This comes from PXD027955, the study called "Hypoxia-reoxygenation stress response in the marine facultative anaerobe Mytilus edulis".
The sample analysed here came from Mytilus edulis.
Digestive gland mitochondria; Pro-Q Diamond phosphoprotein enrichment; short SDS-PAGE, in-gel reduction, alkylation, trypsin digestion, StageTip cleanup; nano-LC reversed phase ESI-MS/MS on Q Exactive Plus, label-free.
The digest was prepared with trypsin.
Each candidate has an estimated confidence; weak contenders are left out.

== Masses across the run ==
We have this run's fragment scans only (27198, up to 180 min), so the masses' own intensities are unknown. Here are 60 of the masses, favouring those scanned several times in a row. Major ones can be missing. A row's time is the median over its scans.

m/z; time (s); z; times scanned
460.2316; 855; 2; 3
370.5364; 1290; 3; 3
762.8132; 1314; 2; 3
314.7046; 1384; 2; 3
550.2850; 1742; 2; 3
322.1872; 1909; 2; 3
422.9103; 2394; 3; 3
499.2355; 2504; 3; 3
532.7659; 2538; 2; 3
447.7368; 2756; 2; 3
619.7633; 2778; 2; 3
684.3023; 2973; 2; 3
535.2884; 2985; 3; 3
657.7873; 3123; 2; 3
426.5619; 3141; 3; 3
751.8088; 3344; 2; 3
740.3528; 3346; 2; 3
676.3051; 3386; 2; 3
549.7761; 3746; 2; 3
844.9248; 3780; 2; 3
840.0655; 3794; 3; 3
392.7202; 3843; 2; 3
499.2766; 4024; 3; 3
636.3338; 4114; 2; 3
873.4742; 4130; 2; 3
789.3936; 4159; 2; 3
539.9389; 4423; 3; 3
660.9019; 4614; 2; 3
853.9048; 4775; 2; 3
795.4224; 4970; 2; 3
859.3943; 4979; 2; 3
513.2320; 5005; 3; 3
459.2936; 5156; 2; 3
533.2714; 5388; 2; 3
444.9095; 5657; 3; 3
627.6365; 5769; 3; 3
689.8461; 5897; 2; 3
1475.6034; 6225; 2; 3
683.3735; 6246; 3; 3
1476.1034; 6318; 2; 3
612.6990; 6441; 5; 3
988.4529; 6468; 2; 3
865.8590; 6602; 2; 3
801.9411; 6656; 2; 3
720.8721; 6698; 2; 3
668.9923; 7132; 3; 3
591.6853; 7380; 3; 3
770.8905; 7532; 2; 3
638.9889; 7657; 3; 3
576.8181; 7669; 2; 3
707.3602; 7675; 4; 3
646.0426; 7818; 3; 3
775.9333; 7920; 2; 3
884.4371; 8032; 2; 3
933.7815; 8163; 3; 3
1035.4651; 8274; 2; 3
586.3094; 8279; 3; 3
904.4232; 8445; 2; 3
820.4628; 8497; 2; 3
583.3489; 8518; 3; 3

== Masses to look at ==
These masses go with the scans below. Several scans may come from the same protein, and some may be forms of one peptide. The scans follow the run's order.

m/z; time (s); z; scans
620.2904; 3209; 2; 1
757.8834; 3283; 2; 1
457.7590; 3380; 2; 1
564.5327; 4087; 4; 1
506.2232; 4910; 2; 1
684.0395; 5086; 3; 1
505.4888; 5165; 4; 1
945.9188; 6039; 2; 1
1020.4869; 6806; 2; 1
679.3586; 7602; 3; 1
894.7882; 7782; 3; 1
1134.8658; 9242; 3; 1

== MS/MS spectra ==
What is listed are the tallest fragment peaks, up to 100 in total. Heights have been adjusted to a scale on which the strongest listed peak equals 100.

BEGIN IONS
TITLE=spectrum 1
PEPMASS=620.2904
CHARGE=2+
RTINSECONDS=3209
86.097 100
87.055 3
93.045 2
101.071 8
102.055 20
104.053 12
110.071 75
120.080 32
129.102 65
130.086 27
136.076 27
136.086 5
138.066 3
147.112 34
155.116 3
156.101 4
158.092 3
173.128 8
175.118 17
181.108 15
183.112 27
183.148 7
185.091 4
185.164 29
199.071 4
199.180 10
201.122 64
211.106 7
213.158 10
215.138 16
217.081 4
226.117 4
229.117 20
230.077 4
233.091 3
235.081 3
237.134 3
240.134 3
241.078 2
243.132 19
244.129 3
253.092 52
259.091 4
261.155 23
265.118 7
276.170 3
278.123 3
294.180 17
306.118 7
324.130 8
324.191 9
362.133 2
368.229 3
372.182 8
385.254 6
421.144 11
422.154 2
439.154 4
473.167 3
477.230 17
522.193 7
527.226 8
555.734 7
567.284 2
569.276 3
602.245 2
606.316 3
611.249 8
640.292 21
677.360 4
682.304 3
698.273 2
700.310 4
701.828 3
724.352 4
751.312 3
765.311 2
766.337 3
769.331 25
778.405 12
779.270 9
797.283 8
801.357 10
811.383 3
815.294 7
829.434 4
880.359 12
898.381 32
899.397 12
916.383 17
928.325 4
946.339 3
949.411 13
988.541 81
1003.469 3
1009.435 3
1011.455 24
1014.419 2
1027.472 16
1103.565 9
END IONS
Fragment ions: 147.112 (y1 +K), 261.155 (y2 +N), 477.230 (y4 +SE), 640.292 (y5 +Y), 769.331 (y6 +E), 898.381 (y7 +E), 1011.455 (y8 +L), 229.117 (b2 +EV), 129.102 (y1-H2O), 130.086 (y1-NH3), 244.129 (y2-NH3), 880.359 (y7-H2O), 211.106 (b2-H2O), 324.191 (b3-H2O), 102.055 (a1), 201.122 (a2), 422.154 (internal EEY), 86.097 (imm(L/I)), 87.055 (imm(N)), 136.076 (imm(Y))
Peptide candidates:
1. EVLEEYSENK [0.99]
Probable second peptide in the scan: EGHDTMSGMFK (2+), giving 294.180 (y2), 324.130 (b3), 439.154 (b4), 569.276 (y5), 700.310 (y6), 801.357 (y7), 815.294 (b8), 916.383 (y8), 946.339 (b9)

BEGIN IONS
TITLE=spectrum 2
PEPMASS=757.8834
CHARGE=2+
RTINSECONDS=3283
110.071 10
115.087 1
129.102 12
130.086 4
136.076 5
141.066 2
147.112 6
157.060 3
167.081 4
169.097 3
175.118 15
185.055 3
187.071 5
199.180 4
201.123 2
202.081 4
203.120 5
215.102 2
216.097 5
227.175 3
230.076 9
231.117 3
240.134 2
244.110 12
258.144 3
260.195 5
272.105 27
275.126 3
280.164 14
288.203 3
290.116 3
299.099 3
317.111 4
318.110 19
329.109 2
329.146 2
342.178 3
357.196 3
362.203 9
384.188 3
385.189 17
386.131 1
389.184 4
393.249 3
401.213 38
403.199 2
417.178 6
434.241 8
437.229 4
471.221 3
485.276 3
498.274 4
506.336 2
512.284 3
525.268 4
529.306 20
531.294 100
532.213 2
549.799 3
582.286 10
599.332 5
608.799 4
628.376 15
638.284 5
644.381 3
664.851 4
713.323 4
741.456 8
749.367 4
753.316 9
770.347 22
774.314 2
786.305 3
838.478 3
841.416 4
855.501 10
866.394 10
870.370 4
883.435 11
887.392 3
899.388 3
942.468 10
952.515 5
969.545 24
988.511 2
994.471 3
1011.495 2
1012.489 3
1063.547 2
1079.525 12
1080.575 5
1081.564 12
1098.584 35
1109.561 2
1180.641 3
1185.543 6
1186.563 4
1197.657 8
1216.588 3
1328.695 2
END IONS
Fragment ions: 175.118 (y1 +R), 401.213 (y3 +PE), 529.306 (y4 +K), 628.376 (y5 +V), 741.456 (y6 +L), 855.501 (y7 +N), 969.545 (y8 +N), 485.276 (y8 2+), 1098.584 (y9 +E), 549.799 (y9 2+), 1197.657 (y10 +V), 599.332 (y10 2+), 1328.695 (y11 +M), 664.851 (y11 2+), 187.071 (b2 +AD), 318.110 (b3 +M), 417.178 (b4 +V), 774.314 (b7 +ENN), 887.392 (b8 +L), 384.188 (y3-NH3), 512.284 (y4-NH3), 838.478 (y7-NH3), 952.515 (y8-NH3), 1080.575 (y9-H2O), 1081.564 (y9-NH3), 870.370 (b8-NH3), 290.116 (a3), 389.184 (a4), 749.367 (prec-NH3 2+), 342.178 (internal NNL), 471.221 (internal ENNL)
Peptide candidates:
1. ADMVENNLVKPER [0.99]

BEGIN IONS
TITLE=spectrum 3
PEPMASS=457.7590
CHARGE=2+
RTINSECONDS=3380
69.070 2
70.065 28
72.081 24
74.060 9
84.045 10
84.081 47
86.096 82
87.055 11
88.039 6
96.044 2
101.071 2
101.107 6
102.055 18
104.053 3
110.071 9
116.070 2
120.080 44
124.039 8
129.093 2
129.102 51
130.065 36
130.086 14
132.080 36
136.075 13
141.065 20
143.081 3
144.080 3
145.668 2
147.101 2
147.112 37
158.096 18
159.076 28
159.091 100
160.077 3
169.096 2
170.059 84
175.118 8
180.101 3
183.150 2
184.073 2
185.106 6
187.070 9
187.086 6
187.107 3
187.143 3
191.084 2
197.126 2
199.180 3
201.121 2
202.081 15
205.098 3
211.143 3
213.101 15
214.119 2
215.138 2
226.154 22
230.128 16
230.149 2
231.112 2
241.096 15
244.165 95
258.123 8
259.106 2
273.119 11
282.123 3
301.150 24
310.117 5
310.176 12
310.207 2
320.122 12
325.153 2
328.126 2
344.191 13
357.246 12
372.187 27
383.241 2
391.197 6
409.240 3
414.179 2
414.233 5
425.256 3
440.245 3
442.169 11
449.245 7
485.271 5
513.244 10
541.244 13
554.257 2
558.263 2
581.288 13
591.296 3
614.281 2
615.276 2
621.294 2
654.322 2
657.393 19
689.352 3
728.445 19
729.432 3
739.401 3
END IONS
Fragment ions: 147.112 (y1 +K), 244.165 (y2 +P), 357.246 (y3 +L), 657.393 (y6 +SNV), 258.123 (b2 +WA), 558.263 (b5 +SNV), 129.102 (y1-H2O), 130.086 (y1-NH3), 226.154 (y2-H2O), 442.169 (b4-NH3), 541.244 (b5-NH3), 654.322 (b6-NH3), 230.128 (a2), 449.245 (prec-NH3 2+), 273.119 (internal ASN), 301.150 (internal SNV), 372.187 (internal ASNV), 414.233 (internal SNVL), 70.065 (imm(P)), 72.081 (imm(V)), 84.081 (imm(K-NH3)), 86.096 (imm(L/I)), 87.055 (imm(N)), 101.107 (imm(K)), 159.091 (imm(W))
Peptide candidates:
1. WASNVLPK [0.95]

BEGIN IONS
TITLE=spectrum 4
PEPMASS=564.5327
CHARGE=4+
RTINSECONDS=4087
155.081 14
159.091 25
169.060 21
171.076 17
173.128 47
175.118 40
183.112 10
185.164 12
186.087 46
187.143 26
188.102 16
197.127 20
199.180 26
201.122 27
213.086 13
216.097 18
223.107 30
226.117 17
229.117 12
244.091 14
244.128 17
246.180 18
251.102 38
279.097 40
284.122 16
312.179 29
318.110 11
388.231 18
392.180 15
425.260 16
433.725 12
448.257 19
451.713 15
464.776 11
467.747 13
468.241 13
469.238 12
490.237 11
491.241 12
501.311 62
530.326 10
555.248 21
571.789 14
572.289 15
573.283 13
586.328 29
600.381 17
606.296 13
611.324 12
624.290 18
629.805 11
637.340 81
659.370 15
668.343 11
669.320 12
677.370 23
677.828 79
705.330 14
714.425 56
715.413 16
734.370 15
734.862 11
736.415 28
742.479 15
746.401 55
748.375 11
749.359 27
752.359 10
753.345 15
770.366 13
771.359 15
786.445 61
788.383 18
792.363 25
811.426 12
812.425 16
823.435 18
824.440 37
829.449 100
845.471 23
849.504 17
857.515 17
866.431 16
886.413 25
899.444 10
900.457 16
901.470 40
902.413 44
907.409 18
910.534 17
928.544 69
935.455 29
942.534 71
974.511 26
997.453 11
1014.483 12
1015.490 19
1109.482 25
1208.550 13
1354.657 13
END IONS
Fragment ions: 246.180 (y2 +VK), 448.257 (y4 +MA), 749.359 (y6 +WD), 886.413 (y7 +H), 1014.483 (y8 +Q), 571.789 (y9 2+ +K), 1354.657 (y11 +PD), 677.828 (y11 2+), 734.370 (y12 2+ +I), 216.097 (b2 +NT), 788.383 (b7), 901.470 (b8 +I), 997.453 (y8-NH3), 669.320 (b6-H2O), 770.366 (b7-H2O), 771.359 (b7-NH3), 491.241 (b9-NH3 2+), 188.102 (a2), 159.091 (imm(W)), 572.289 (y9 2+ 13C)
Peptide candidates:
1. NTLDDKTIPDKQHWDMAVK [0.99]

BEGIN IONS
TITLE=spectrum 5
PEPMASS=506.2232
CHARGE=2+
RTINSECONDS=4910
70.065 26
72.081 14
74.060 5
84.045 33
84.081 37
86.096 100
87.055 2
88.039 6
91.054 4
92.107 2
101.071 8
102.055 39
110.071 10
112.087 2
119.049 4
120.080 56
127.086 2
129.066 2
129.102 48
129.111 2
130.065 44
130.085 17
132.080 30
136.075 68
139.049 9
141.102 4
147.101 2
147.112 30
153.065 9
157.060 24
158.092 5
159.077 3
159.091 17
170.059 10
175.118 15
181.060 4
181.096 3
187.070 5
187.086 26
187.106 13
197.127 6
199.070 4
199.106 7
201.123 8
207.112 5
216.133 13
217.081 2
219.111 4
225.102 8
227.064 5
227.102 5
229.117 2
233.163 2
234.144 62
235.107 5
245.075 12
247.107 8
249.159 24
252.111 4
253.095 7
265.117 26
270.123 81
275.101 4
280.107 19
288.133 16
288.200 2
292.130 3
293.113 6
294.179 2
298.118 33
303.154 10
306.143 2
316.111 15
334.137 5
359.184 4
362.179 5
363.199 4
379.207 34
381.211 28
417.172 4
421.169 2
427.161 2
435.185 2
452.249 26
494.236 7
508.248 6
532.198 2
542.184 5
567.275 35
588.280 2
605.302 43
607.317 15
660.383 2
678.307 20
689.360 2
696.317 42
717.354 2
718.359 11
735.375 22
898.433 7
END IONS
Fragment ions: 147.112 (y1 +K), 234.144 (y2 +S), 381.211 (y3 +F), 452.249 (y4 +A), 567.275 (y5 +D), 696.317 (y6 +E), 129.102 (y1-H2O), 130.085 (y1-NH3), 216.133 (y2-H2O), 363.199 (y3-H2O), 678.307 (y6-H2O), 298.118 (b2-H2O), 427.161 (b3-H2O), 542.184 (b4-H2O), 102.055 (a1), 288.133 (a2), 417.172 (a3), 306.143 (internal AFS), 316.111 (internal EDA), 334.137 (internal DAF), 421.169 (internal DAFS), 84.045 (imm(E-H2O)), 84.081 (imm(K-NH3)), 88.039 (imm(D)), 120.080 (imm(F)), 159.091 (imm(W))
Peptide candidates:
1. EWEDAFSK [0.99]

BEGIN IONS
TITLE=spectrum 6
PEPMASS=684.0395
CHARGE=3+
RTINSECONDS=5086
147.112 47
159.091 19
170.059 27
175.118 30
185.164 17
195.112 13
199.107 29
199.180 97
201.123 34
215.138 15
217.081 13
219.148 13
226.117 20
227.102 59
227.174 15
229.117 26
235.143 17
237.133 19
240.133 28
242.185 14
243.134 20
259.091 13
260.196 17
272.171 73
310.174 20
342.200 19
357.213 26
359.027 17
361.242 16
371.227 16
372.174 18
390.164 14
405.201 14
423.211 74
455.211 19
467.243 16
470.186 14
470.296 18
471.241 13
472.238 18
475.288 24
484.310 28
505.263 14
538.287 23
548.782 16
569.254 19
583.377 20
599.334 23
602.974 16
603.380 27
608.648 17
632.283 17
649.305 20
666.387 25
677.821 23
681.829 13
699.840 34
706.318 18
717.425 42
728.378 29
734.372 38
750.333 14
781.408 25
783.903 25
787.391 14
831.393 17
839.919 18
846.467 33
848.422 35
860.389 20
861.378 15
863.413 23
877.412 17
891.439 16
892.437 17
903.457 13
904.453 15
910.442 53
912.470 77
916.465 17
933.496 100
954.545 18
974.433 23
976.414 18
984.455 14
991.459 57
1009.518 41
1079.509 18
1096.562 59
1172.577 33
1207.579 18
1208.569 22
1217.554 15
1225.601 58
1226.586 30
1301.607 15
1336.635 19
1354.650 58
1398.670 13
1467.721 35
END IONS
Fragment ions: 147.112 (y1 +K), 260.196 (y2 +L), 361.242 (y3 +T), 475.288 (y4 +N), 603.380 (y5 +K), 717.425 (y6 +N), 846.467 (y7 +E), 933.496 (y8 +S), 1096.562 (y9 +Y), 548.782 (y9 2+), 1225.601 (y10 +E), 1354.650 (y11 +E), 677.821 (y11 2+), 1467.721 (y12 +L), 734.372 (y12 2+), 783.903 (y13 2+ +V), 848.422 (y14 2+ +E), 912.470 (y15 2+ +K), 608.648 (y15 3+), 227.174 (b2 +II), 484.310 (b4 +KE), 583.377 (b5 +V), 954.545 (b8 +LEE), 242.185 (y2-H2O), 916.465 (y8-NH3), 1207.579 (y10-H2O), 1208.569 (y10-NH3), 1336.635 (y11-H2O), 839.919 (y14-NH3 2+), 903.457 (y15-H2O 2+), 199.180 (a2), 342.200 (internal EVL), 357.213 (internal KEV), 371.227 (internal IKE), 372.174 (internal LEE), 470.296 (internal IKEV), 471.241 (internal EVLE)
Peptide candidates:
1. IIKEVLEEYSENKNTLK [0.99]

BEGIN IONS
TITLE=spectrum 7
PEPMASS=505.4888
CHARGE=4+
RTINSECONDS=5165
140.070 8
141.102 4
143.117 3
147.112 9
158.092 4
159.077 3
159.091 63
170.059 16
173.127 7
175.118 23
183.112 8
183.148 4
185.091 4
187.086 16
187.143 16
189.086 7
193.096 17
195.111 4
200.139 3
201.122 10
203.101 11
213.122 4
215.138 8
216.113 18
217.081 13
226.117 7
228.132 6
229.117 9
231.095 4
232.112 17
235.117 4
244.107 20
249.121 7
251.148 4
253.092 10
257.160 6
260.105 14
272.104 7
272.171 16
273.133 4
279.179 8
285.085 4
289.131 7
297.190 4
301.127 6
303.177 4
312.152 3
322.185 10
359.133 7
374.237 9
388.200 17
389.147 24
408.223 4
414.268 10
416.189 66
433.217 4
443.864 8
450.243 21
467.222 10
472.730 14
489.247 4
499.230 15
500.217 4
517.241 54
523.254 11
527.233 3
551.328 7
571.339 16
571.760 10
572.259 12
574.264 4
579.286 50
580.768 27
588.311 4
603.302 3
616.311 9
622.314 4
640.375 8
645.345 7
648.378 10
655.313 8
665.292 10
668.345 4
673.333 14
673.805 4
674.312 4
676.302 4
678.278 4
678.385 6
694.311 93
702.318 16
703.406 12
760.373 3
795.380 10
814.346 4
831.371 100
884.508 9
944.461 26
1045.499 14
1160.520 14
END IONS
Fragment ions: 175.118 (y1 +R), 303.177 (y2 +Q), 450.243 (y3 +F), 579.286 (y4 +E), 694.311 (y5 +D), 831.371 (y6 +H), 416.189 (y6 2+), 944.461 (y7 +L), 472.730 (y7 2+), 1045.499 (y8 +T), 523.254 (y8 2+), 1160.520 (y9 +D), 580.768 (y9 2+), 673.805 (y10 2+ +W), 702.318 (y11 2+ +G), 289.131 (b2 +KC[Carbamidomethyl]), 388.200 (b3 +V), 517.241 (b4 +E), 616.311 (b5 +V), 673.333 (b6 +G), 158.092 (y1-NH3), 433.217 (y3-NH3), 676.302 (y5-H2O), 814.346 (y6-NH3), 571.760 (y9-H2O 2+), 572.259 (y9-NH3 2+), 665.292 (y10-NH3 2+), 272.104 (b2-NH3), 499.230 (b4-H2O), 500.217 (b4-NH3), 489.247 (a4), 588.311 (a5), 187.143 (internal TL-CO), 189.086 (internal DT-CO), 201.122 (internal VE-CO), 215.138 (internal TL), 216.113 (internal GW-CO), 217.081 (internal DT), 229.117 (internal VE), 232.112 (internal C[Carbamidomethyl]V-CO), 244.107 (internal GW), 251.148 (internal LH), 253.092 (internal HD), 260.105 (internal C[Carbamidomethyl]V), 359.133 (internal GWD), 389.147 (internal C[Carbamidomethyl]VE), 467.222 (internal DTLH), 159.091 (imm(W)), 674.312 (y10 2+ 13C)
Peptide candidates:
1. KC[Carbamidomethyl]VEVGWDTLHDEFQR [0.99]

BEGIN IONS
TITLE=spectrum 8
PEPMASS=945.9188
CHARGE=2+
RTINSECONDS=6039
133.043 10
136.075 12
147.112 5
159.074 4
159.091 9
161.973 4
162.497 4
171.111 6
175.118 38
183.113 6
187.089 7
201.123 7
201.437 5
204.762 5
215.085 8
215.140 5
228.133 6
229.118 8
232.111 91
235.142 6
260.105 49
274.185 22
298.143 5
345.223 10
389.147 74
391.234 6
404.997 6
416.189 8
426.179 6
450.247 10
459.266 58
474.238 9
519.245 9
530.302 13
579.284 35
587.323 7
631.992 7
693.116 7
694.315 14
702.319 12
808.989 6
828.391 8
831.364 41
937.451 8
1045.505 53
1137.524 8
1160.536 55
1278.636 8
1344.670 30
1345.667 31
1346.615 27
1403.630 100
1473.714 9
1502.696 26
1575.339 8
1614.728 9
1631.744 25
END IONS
Relative to scan 7, this peptide measures about 128.10 Da lighter. Shared peaks include scan 7's y1, y3, y4, y5, y6, y8, y9 and y11 2+. Moved by the same mass: that scan's b4 to 389.147 (b3 here).
Fragment ions: 175.118 (y1 +R), 450.247 (y3 +FQ), 579.284 (y4 +E), 694.315 (y5 +D), 831.364 (y6 +H), 1045.505 (y8 +TL), 1160.536 (y9 +D), 1346.615 (y10 +W), 1403.630 (y11 +G), 702.319 (y11 2+), 1502.696 (y12 +V), 1631.744 (y13 +E), 260.105 (b2 +C[Carbamidomethyl]V), 389.147 (b3 +E), 1614.728 (y13-NH3), 133.043 (a1), 232.111 (a2), 201.123 (internal VE-CO), 215.140 (internal TL), 229.118 (internal VE), 159.091 (imm(W))
Peptide candidates:
1. C[Carbamidomethyl]VEVGWDTLHDEFQR [0.90]

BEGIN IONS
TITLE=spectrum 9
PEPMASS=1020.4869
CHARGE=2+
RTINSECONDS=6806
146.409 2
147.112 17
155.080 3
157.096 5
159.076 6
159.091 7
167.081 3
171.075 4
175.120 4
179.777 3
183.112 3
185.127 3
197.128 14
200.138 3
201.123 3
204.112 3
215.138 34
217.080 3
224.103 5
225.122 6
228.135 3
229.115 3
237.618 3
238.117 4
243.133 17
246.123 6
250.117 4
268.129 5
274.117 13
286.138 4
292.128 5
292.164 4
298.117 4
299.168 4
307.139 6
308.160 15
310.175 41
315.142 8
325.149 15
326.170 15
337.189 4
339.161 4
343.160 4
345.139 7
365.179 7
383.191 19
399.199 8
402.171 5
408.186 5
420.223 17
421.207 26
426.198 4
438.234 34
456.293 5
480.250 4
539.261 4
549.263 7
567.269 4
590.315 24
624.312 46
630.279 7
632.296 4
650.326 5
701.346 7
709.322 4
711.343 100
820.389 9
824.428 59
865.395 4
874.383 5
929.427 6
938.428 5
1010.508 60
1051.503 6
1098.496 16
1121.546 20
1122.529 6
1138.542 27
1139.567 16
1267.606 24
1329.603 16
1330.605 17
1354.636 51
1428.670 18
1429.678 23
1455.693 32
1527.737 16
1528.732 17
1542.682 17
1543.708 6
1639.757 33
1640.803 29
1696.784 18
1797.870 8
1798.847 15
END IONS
Fragment ions: 147.112 (y1 +K), 310.175 (y2 +Y), 438.234 (y3 +Q), 624.312 (y4 +W), 711.343 (y5 +S), 824.428 (y6 +L), 1010.508 (y7 +W), 1267.606 (y9 +EQ), 1354.636 (y10 +S), 1455.693 (y11 +T), 1639.757 (y13 +PS), 820.389 (y13 2+), 1696.784 (y14 +G), 243.133 (b2 +EL), 292.164 (y2-H2O), 420.223 (y3-H2O), 421.207 (y3-NH3), 1121.546 (y8-NH3), 225.122 (b2-H2O), 326.170 (b3-H2O), 383.191 (b4-H2O), 215.138 (a2), 155.080 (internal GP), 159.076 (internal TG), 183.112 (internal LS-H2O), 201.123 (internal LS), 217.080 (internal SE), 246.123 (internal SW-CO), 268.129 (internal PST-H2O), 274.117 (internal SW), 286.138 (internal PST), 292.128 (internal QY), 315.142 (internal QW), 343.160 (internal TGPS), 345.139 (internal SEQ), 159.091 (imm(W))
Peptide candidates:
1. ELTGPSTSEQWLSWQYK [0.99]

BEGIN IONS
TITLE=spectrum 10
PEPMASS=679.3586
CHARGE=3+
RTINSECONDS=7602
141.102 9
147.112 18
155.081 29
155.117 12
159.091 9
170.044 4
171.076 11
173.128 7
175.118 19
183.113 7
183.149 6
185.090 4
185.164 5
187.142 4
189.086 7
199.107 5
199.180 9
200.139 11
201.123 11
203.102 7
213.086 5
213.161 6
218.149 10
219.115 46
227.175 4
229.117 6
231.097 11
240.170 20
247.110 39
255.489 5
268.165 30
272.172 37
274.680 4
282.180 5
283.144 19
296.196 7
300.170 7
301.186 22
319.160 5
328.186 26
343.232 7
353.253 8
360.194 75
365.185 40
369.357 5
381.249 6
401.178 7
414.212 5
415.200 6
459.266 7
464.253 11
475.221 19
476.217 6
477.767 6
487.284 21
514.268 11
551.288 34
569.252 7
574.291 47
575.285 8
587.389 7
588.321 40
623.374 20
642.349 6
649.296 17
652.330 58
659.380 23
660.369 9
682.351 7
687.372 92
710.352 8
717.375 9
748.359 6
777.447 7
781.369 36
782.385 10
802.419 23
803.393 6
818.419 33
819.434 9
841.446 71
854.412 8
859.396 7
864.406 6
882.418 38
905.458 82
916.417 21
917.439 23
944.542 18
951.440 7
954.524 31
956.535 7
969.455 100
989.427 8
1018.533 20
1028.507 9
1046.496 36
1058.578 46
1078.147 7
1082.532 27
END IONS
Fragment ions: 147.112 (y1 +K), 218.149 (y2 +A), 365.185 (y3 +M[Oxidation]), 464.253 (y4 +V), 551.288 (y5 +S), 652.330 (y6 +T), 781.369 (y7 +E), 882.418 (y8 +T), 969.455 (y9 +S), 1082.532 (y10 +I), 247.110 (b2 +M[Oxidation]V), 360.194 (b3 +L), 459.266 (b4 +V), 574.291 (b5 +D), 687.372 (b6 +L), 841.446 (b8 +PG), 954.524 (b9 +I), 200.139 (y2-H2O), 201.123 (y2-NH3), 301.186 (y3-CH4SO), 487.284 (y5-CH4SO), 717.375 (y7-CH4SO), 818.419 (y8-CH4SO), 864.406 (y8-H2O), 905.458 (y9-CH4SO), 951.440 (y9-H2O), 476.217 (y9-H2O 2+), 183.113 (b2-CH4SO), 296.196 (b3-CH4SO), 623.374 (b6-CH4SO), 777.447 (b8-CH4SO), 219.115 (a2), 659.380 (a6), 1018.533 (prec 2+), 155.081 (internal PG), 171.076 (internal ST-H2O), 185.164 (internal VL-CO), 189.086 (internal ST), 199.180 (internal II-CO), 203.102 (internal TE-CO), 213.086 (internal TE-H2O), 213.161 (internal VL), 227.175 (internal II), 229.117 (internal DL), 231.097 (internal TE), 268.165 (internal LPG), 328.186 (internal LVD), 381.249 (internal LPGI)
Peptide candidates:
1. M[Oxidation]VLVDLPGIISTETSVM[Oxidation]AK [0.99]

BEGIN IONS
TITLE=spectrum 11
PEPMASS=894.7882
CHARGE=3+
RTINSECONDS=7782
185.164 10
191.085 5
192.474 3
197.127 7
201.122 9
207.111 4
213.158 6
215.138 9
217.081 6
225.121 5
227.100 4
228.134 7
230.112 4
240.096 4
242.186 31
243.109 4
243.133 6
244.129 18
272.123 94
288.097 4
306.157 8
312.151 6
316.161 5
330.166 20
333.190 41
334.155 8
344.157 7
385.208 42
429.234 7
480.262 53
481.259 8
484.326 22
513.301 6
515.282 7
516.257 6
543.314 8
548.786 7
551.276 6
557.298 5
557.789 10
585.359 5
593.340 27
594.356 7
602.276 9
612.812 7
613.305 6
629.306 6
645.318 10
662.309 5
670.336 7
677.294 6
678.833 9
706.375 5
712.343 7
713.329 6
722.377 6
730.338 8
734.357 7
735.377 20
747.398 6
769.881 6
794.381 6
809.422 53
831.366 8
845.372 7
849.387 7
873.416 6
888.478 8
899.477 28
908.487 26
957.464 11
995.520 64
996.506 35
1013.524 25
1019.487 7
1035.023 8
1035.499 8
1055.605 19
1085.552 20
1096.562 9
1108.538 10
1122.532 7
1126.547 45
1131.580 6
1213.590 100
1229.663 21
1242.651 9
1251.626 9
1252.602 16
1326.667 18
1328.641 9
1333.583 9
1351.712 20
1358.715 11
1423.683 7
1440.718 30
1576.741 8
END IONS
Fragment ions: 333.190 (y2 +WK), 480.262 (y3 +F), 593.340 (y4 +L), 722.377 (y5 +E), 809.422 (y6 +S), 908.487 (y7 +V), 995.520 (y8 +S), 1126.547 (y9 +M), 1213.590 (y10 +S), 1326.667 (y11 +L), 1440.718 (y12 +N), 272.123 (b3 +DGV), 385.208 (b4 +L), 513.301 (b5 +K), 899.477 (b9), 1013.524 (b10 +N), 557.789 (b11 2+ +T), 1242.651 (b12 +Q), 678.833 (b13 2+ +N), 735.377 (b14 2+ +L), 316.161 (y2-NH3), 1108.538 (y9-H2O), 1423.683 (y12-NH3), 712.343 (y12-NH3 2+), 996.506 (b10-NH3), 1096.562 (b11-H2O), 548.786 (b11-H2O 2+), 612.812 (b12-H2O 2+), 613.305 (b12-NH3 2+), 670.336 (b13-NH3 2+), 769.881 (b15-H2O 2+), 244.129 (a3), 185.164 (internal VL-CO), 201.122 (internal LS), 213.158 (internal VL), 215.138 (internal EL-CO), 217.081 (internal SE), 225.121 (internal EL-H2O), 228.134 (internal NL), 230.112 (internal TQ), 242.186 (internal LK), 243.109 (internal QN), 243.133 (internal EL), 306.157 (internal FW-CO), 330.166 (internal SEL), 334.155 (internal FW), 344.157 (internal NTQ), 429.234 (internal VSEL), 602.276 (internal PSTTNT)
Peptide candidates:
1. DGVLKPSTTNTQNLSMSVSELFWK [0.99]

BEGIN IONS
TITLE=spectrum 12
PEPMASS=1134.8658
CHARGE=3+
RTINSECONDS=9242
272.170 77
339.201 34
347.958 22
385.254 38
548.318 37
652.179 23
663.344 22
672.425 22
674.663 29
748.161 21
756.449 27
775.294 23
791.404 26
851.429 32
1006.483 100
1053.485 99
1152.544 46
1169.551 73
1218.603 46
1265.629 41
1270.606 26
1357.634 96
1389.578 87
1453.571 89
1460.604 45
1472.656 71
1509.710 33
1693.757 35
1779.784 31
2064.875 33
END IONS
Fragment ions: 272.170 (y2 +PR), 385.254 (y3 +L), 548.318 (y4 +Y), 663.344 (y5 +D), 791.404 (y6 +Q), 1006.483 (y8 +NT), 1169.551 (y9 +Y), 1270.606 (y10 +T), 1357.634 (y11 +S), 1472.656 (y12 +D), 1779.784 (y15 +SGY), 851.429 (b7), 1053.485 (b9 +SD), 1152.544 (b10 +V), 1265.629 (b11 +L), 1509.710 (b13 +DE)
Peptide candidates:
1. KSLIDMYSDVLDELSGYDSTYNTQDYLPR selected as M+1 [0.99]

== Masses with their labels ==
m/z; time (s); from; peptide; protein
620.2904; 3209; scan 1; EVLEEYSENK; Dynamin-like GTPase OPA1, mitochondrial (A0A8S3TBF0)
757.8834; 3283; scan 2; ADMVENNLVKPER; Dynamin-like GTPase OPA1, mitochondrial (A0A8S3TBF0)
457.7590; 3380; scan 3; WASNVLPK; Dynamin-like GTPase OPA1, mitochondrial (A0A8S3TBF0)
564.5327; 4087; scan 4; NTLDDKTIPDKQHWDMAVK; Dynamin-like GTPase OPA1, mitochondrial (A0A8S3TBF0)
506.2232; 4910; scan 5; EWEDAFSK; Dynamin-like GTPase OPA1, mitochondrial (A0A8S3TBF0)
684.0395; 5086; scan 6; IIKEVLEEYSENKNTLK; Dynamin-like GTPase OPA1, mitochondrial (A0A8S3TBF0)
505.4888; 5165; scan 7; KC[Carbamidomethyl]VEVGWDTLHDEFQR; Dynamin-like GTPase OPA1, mitochondrial (A0A8S3TBF0)
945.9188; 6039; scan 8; C[Carbamidomethyl]VEVGWDTLHDEFQR; Dynamin-like GTPase OPA1, mitochondrial (A0A8S3TBF0)
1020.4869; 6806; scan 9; ELTGPSTSEQWLSWQYK; a variant or close relative of Dynamin-like GTPase OPA1, mitochondrial (A0A8S3TBF0)
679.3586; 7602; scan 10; M[Oxidation]VLVDLPGIISTETSVM[Oxidation]AK; Dynamin-like GTPase OPA1, mitochondrial (A0A8S3TBF0)
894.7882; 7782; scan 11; DGVLKPSTTNTQNLSMSVSELFWK; Dynamin-like GTPase OPA1, mitochondrial (A0A8S3TBF0)
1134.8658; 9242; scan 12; KSLIDMYSDVLDELSGYDSTYNTQDYLPR selected as M+1; Dynamin-like GTPase OPA1, mitochondrial (A0A8S3TBF0)

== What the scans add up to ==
- Scans 1, 2, 3, 4, 5, 6, 7, 8, 9, 10, 11 and 12: 12 peptides of Dynamin-like GTPase OPA1, mitochondrial (MEDL_40727, A0A8S3TBF0) or of its close relatives.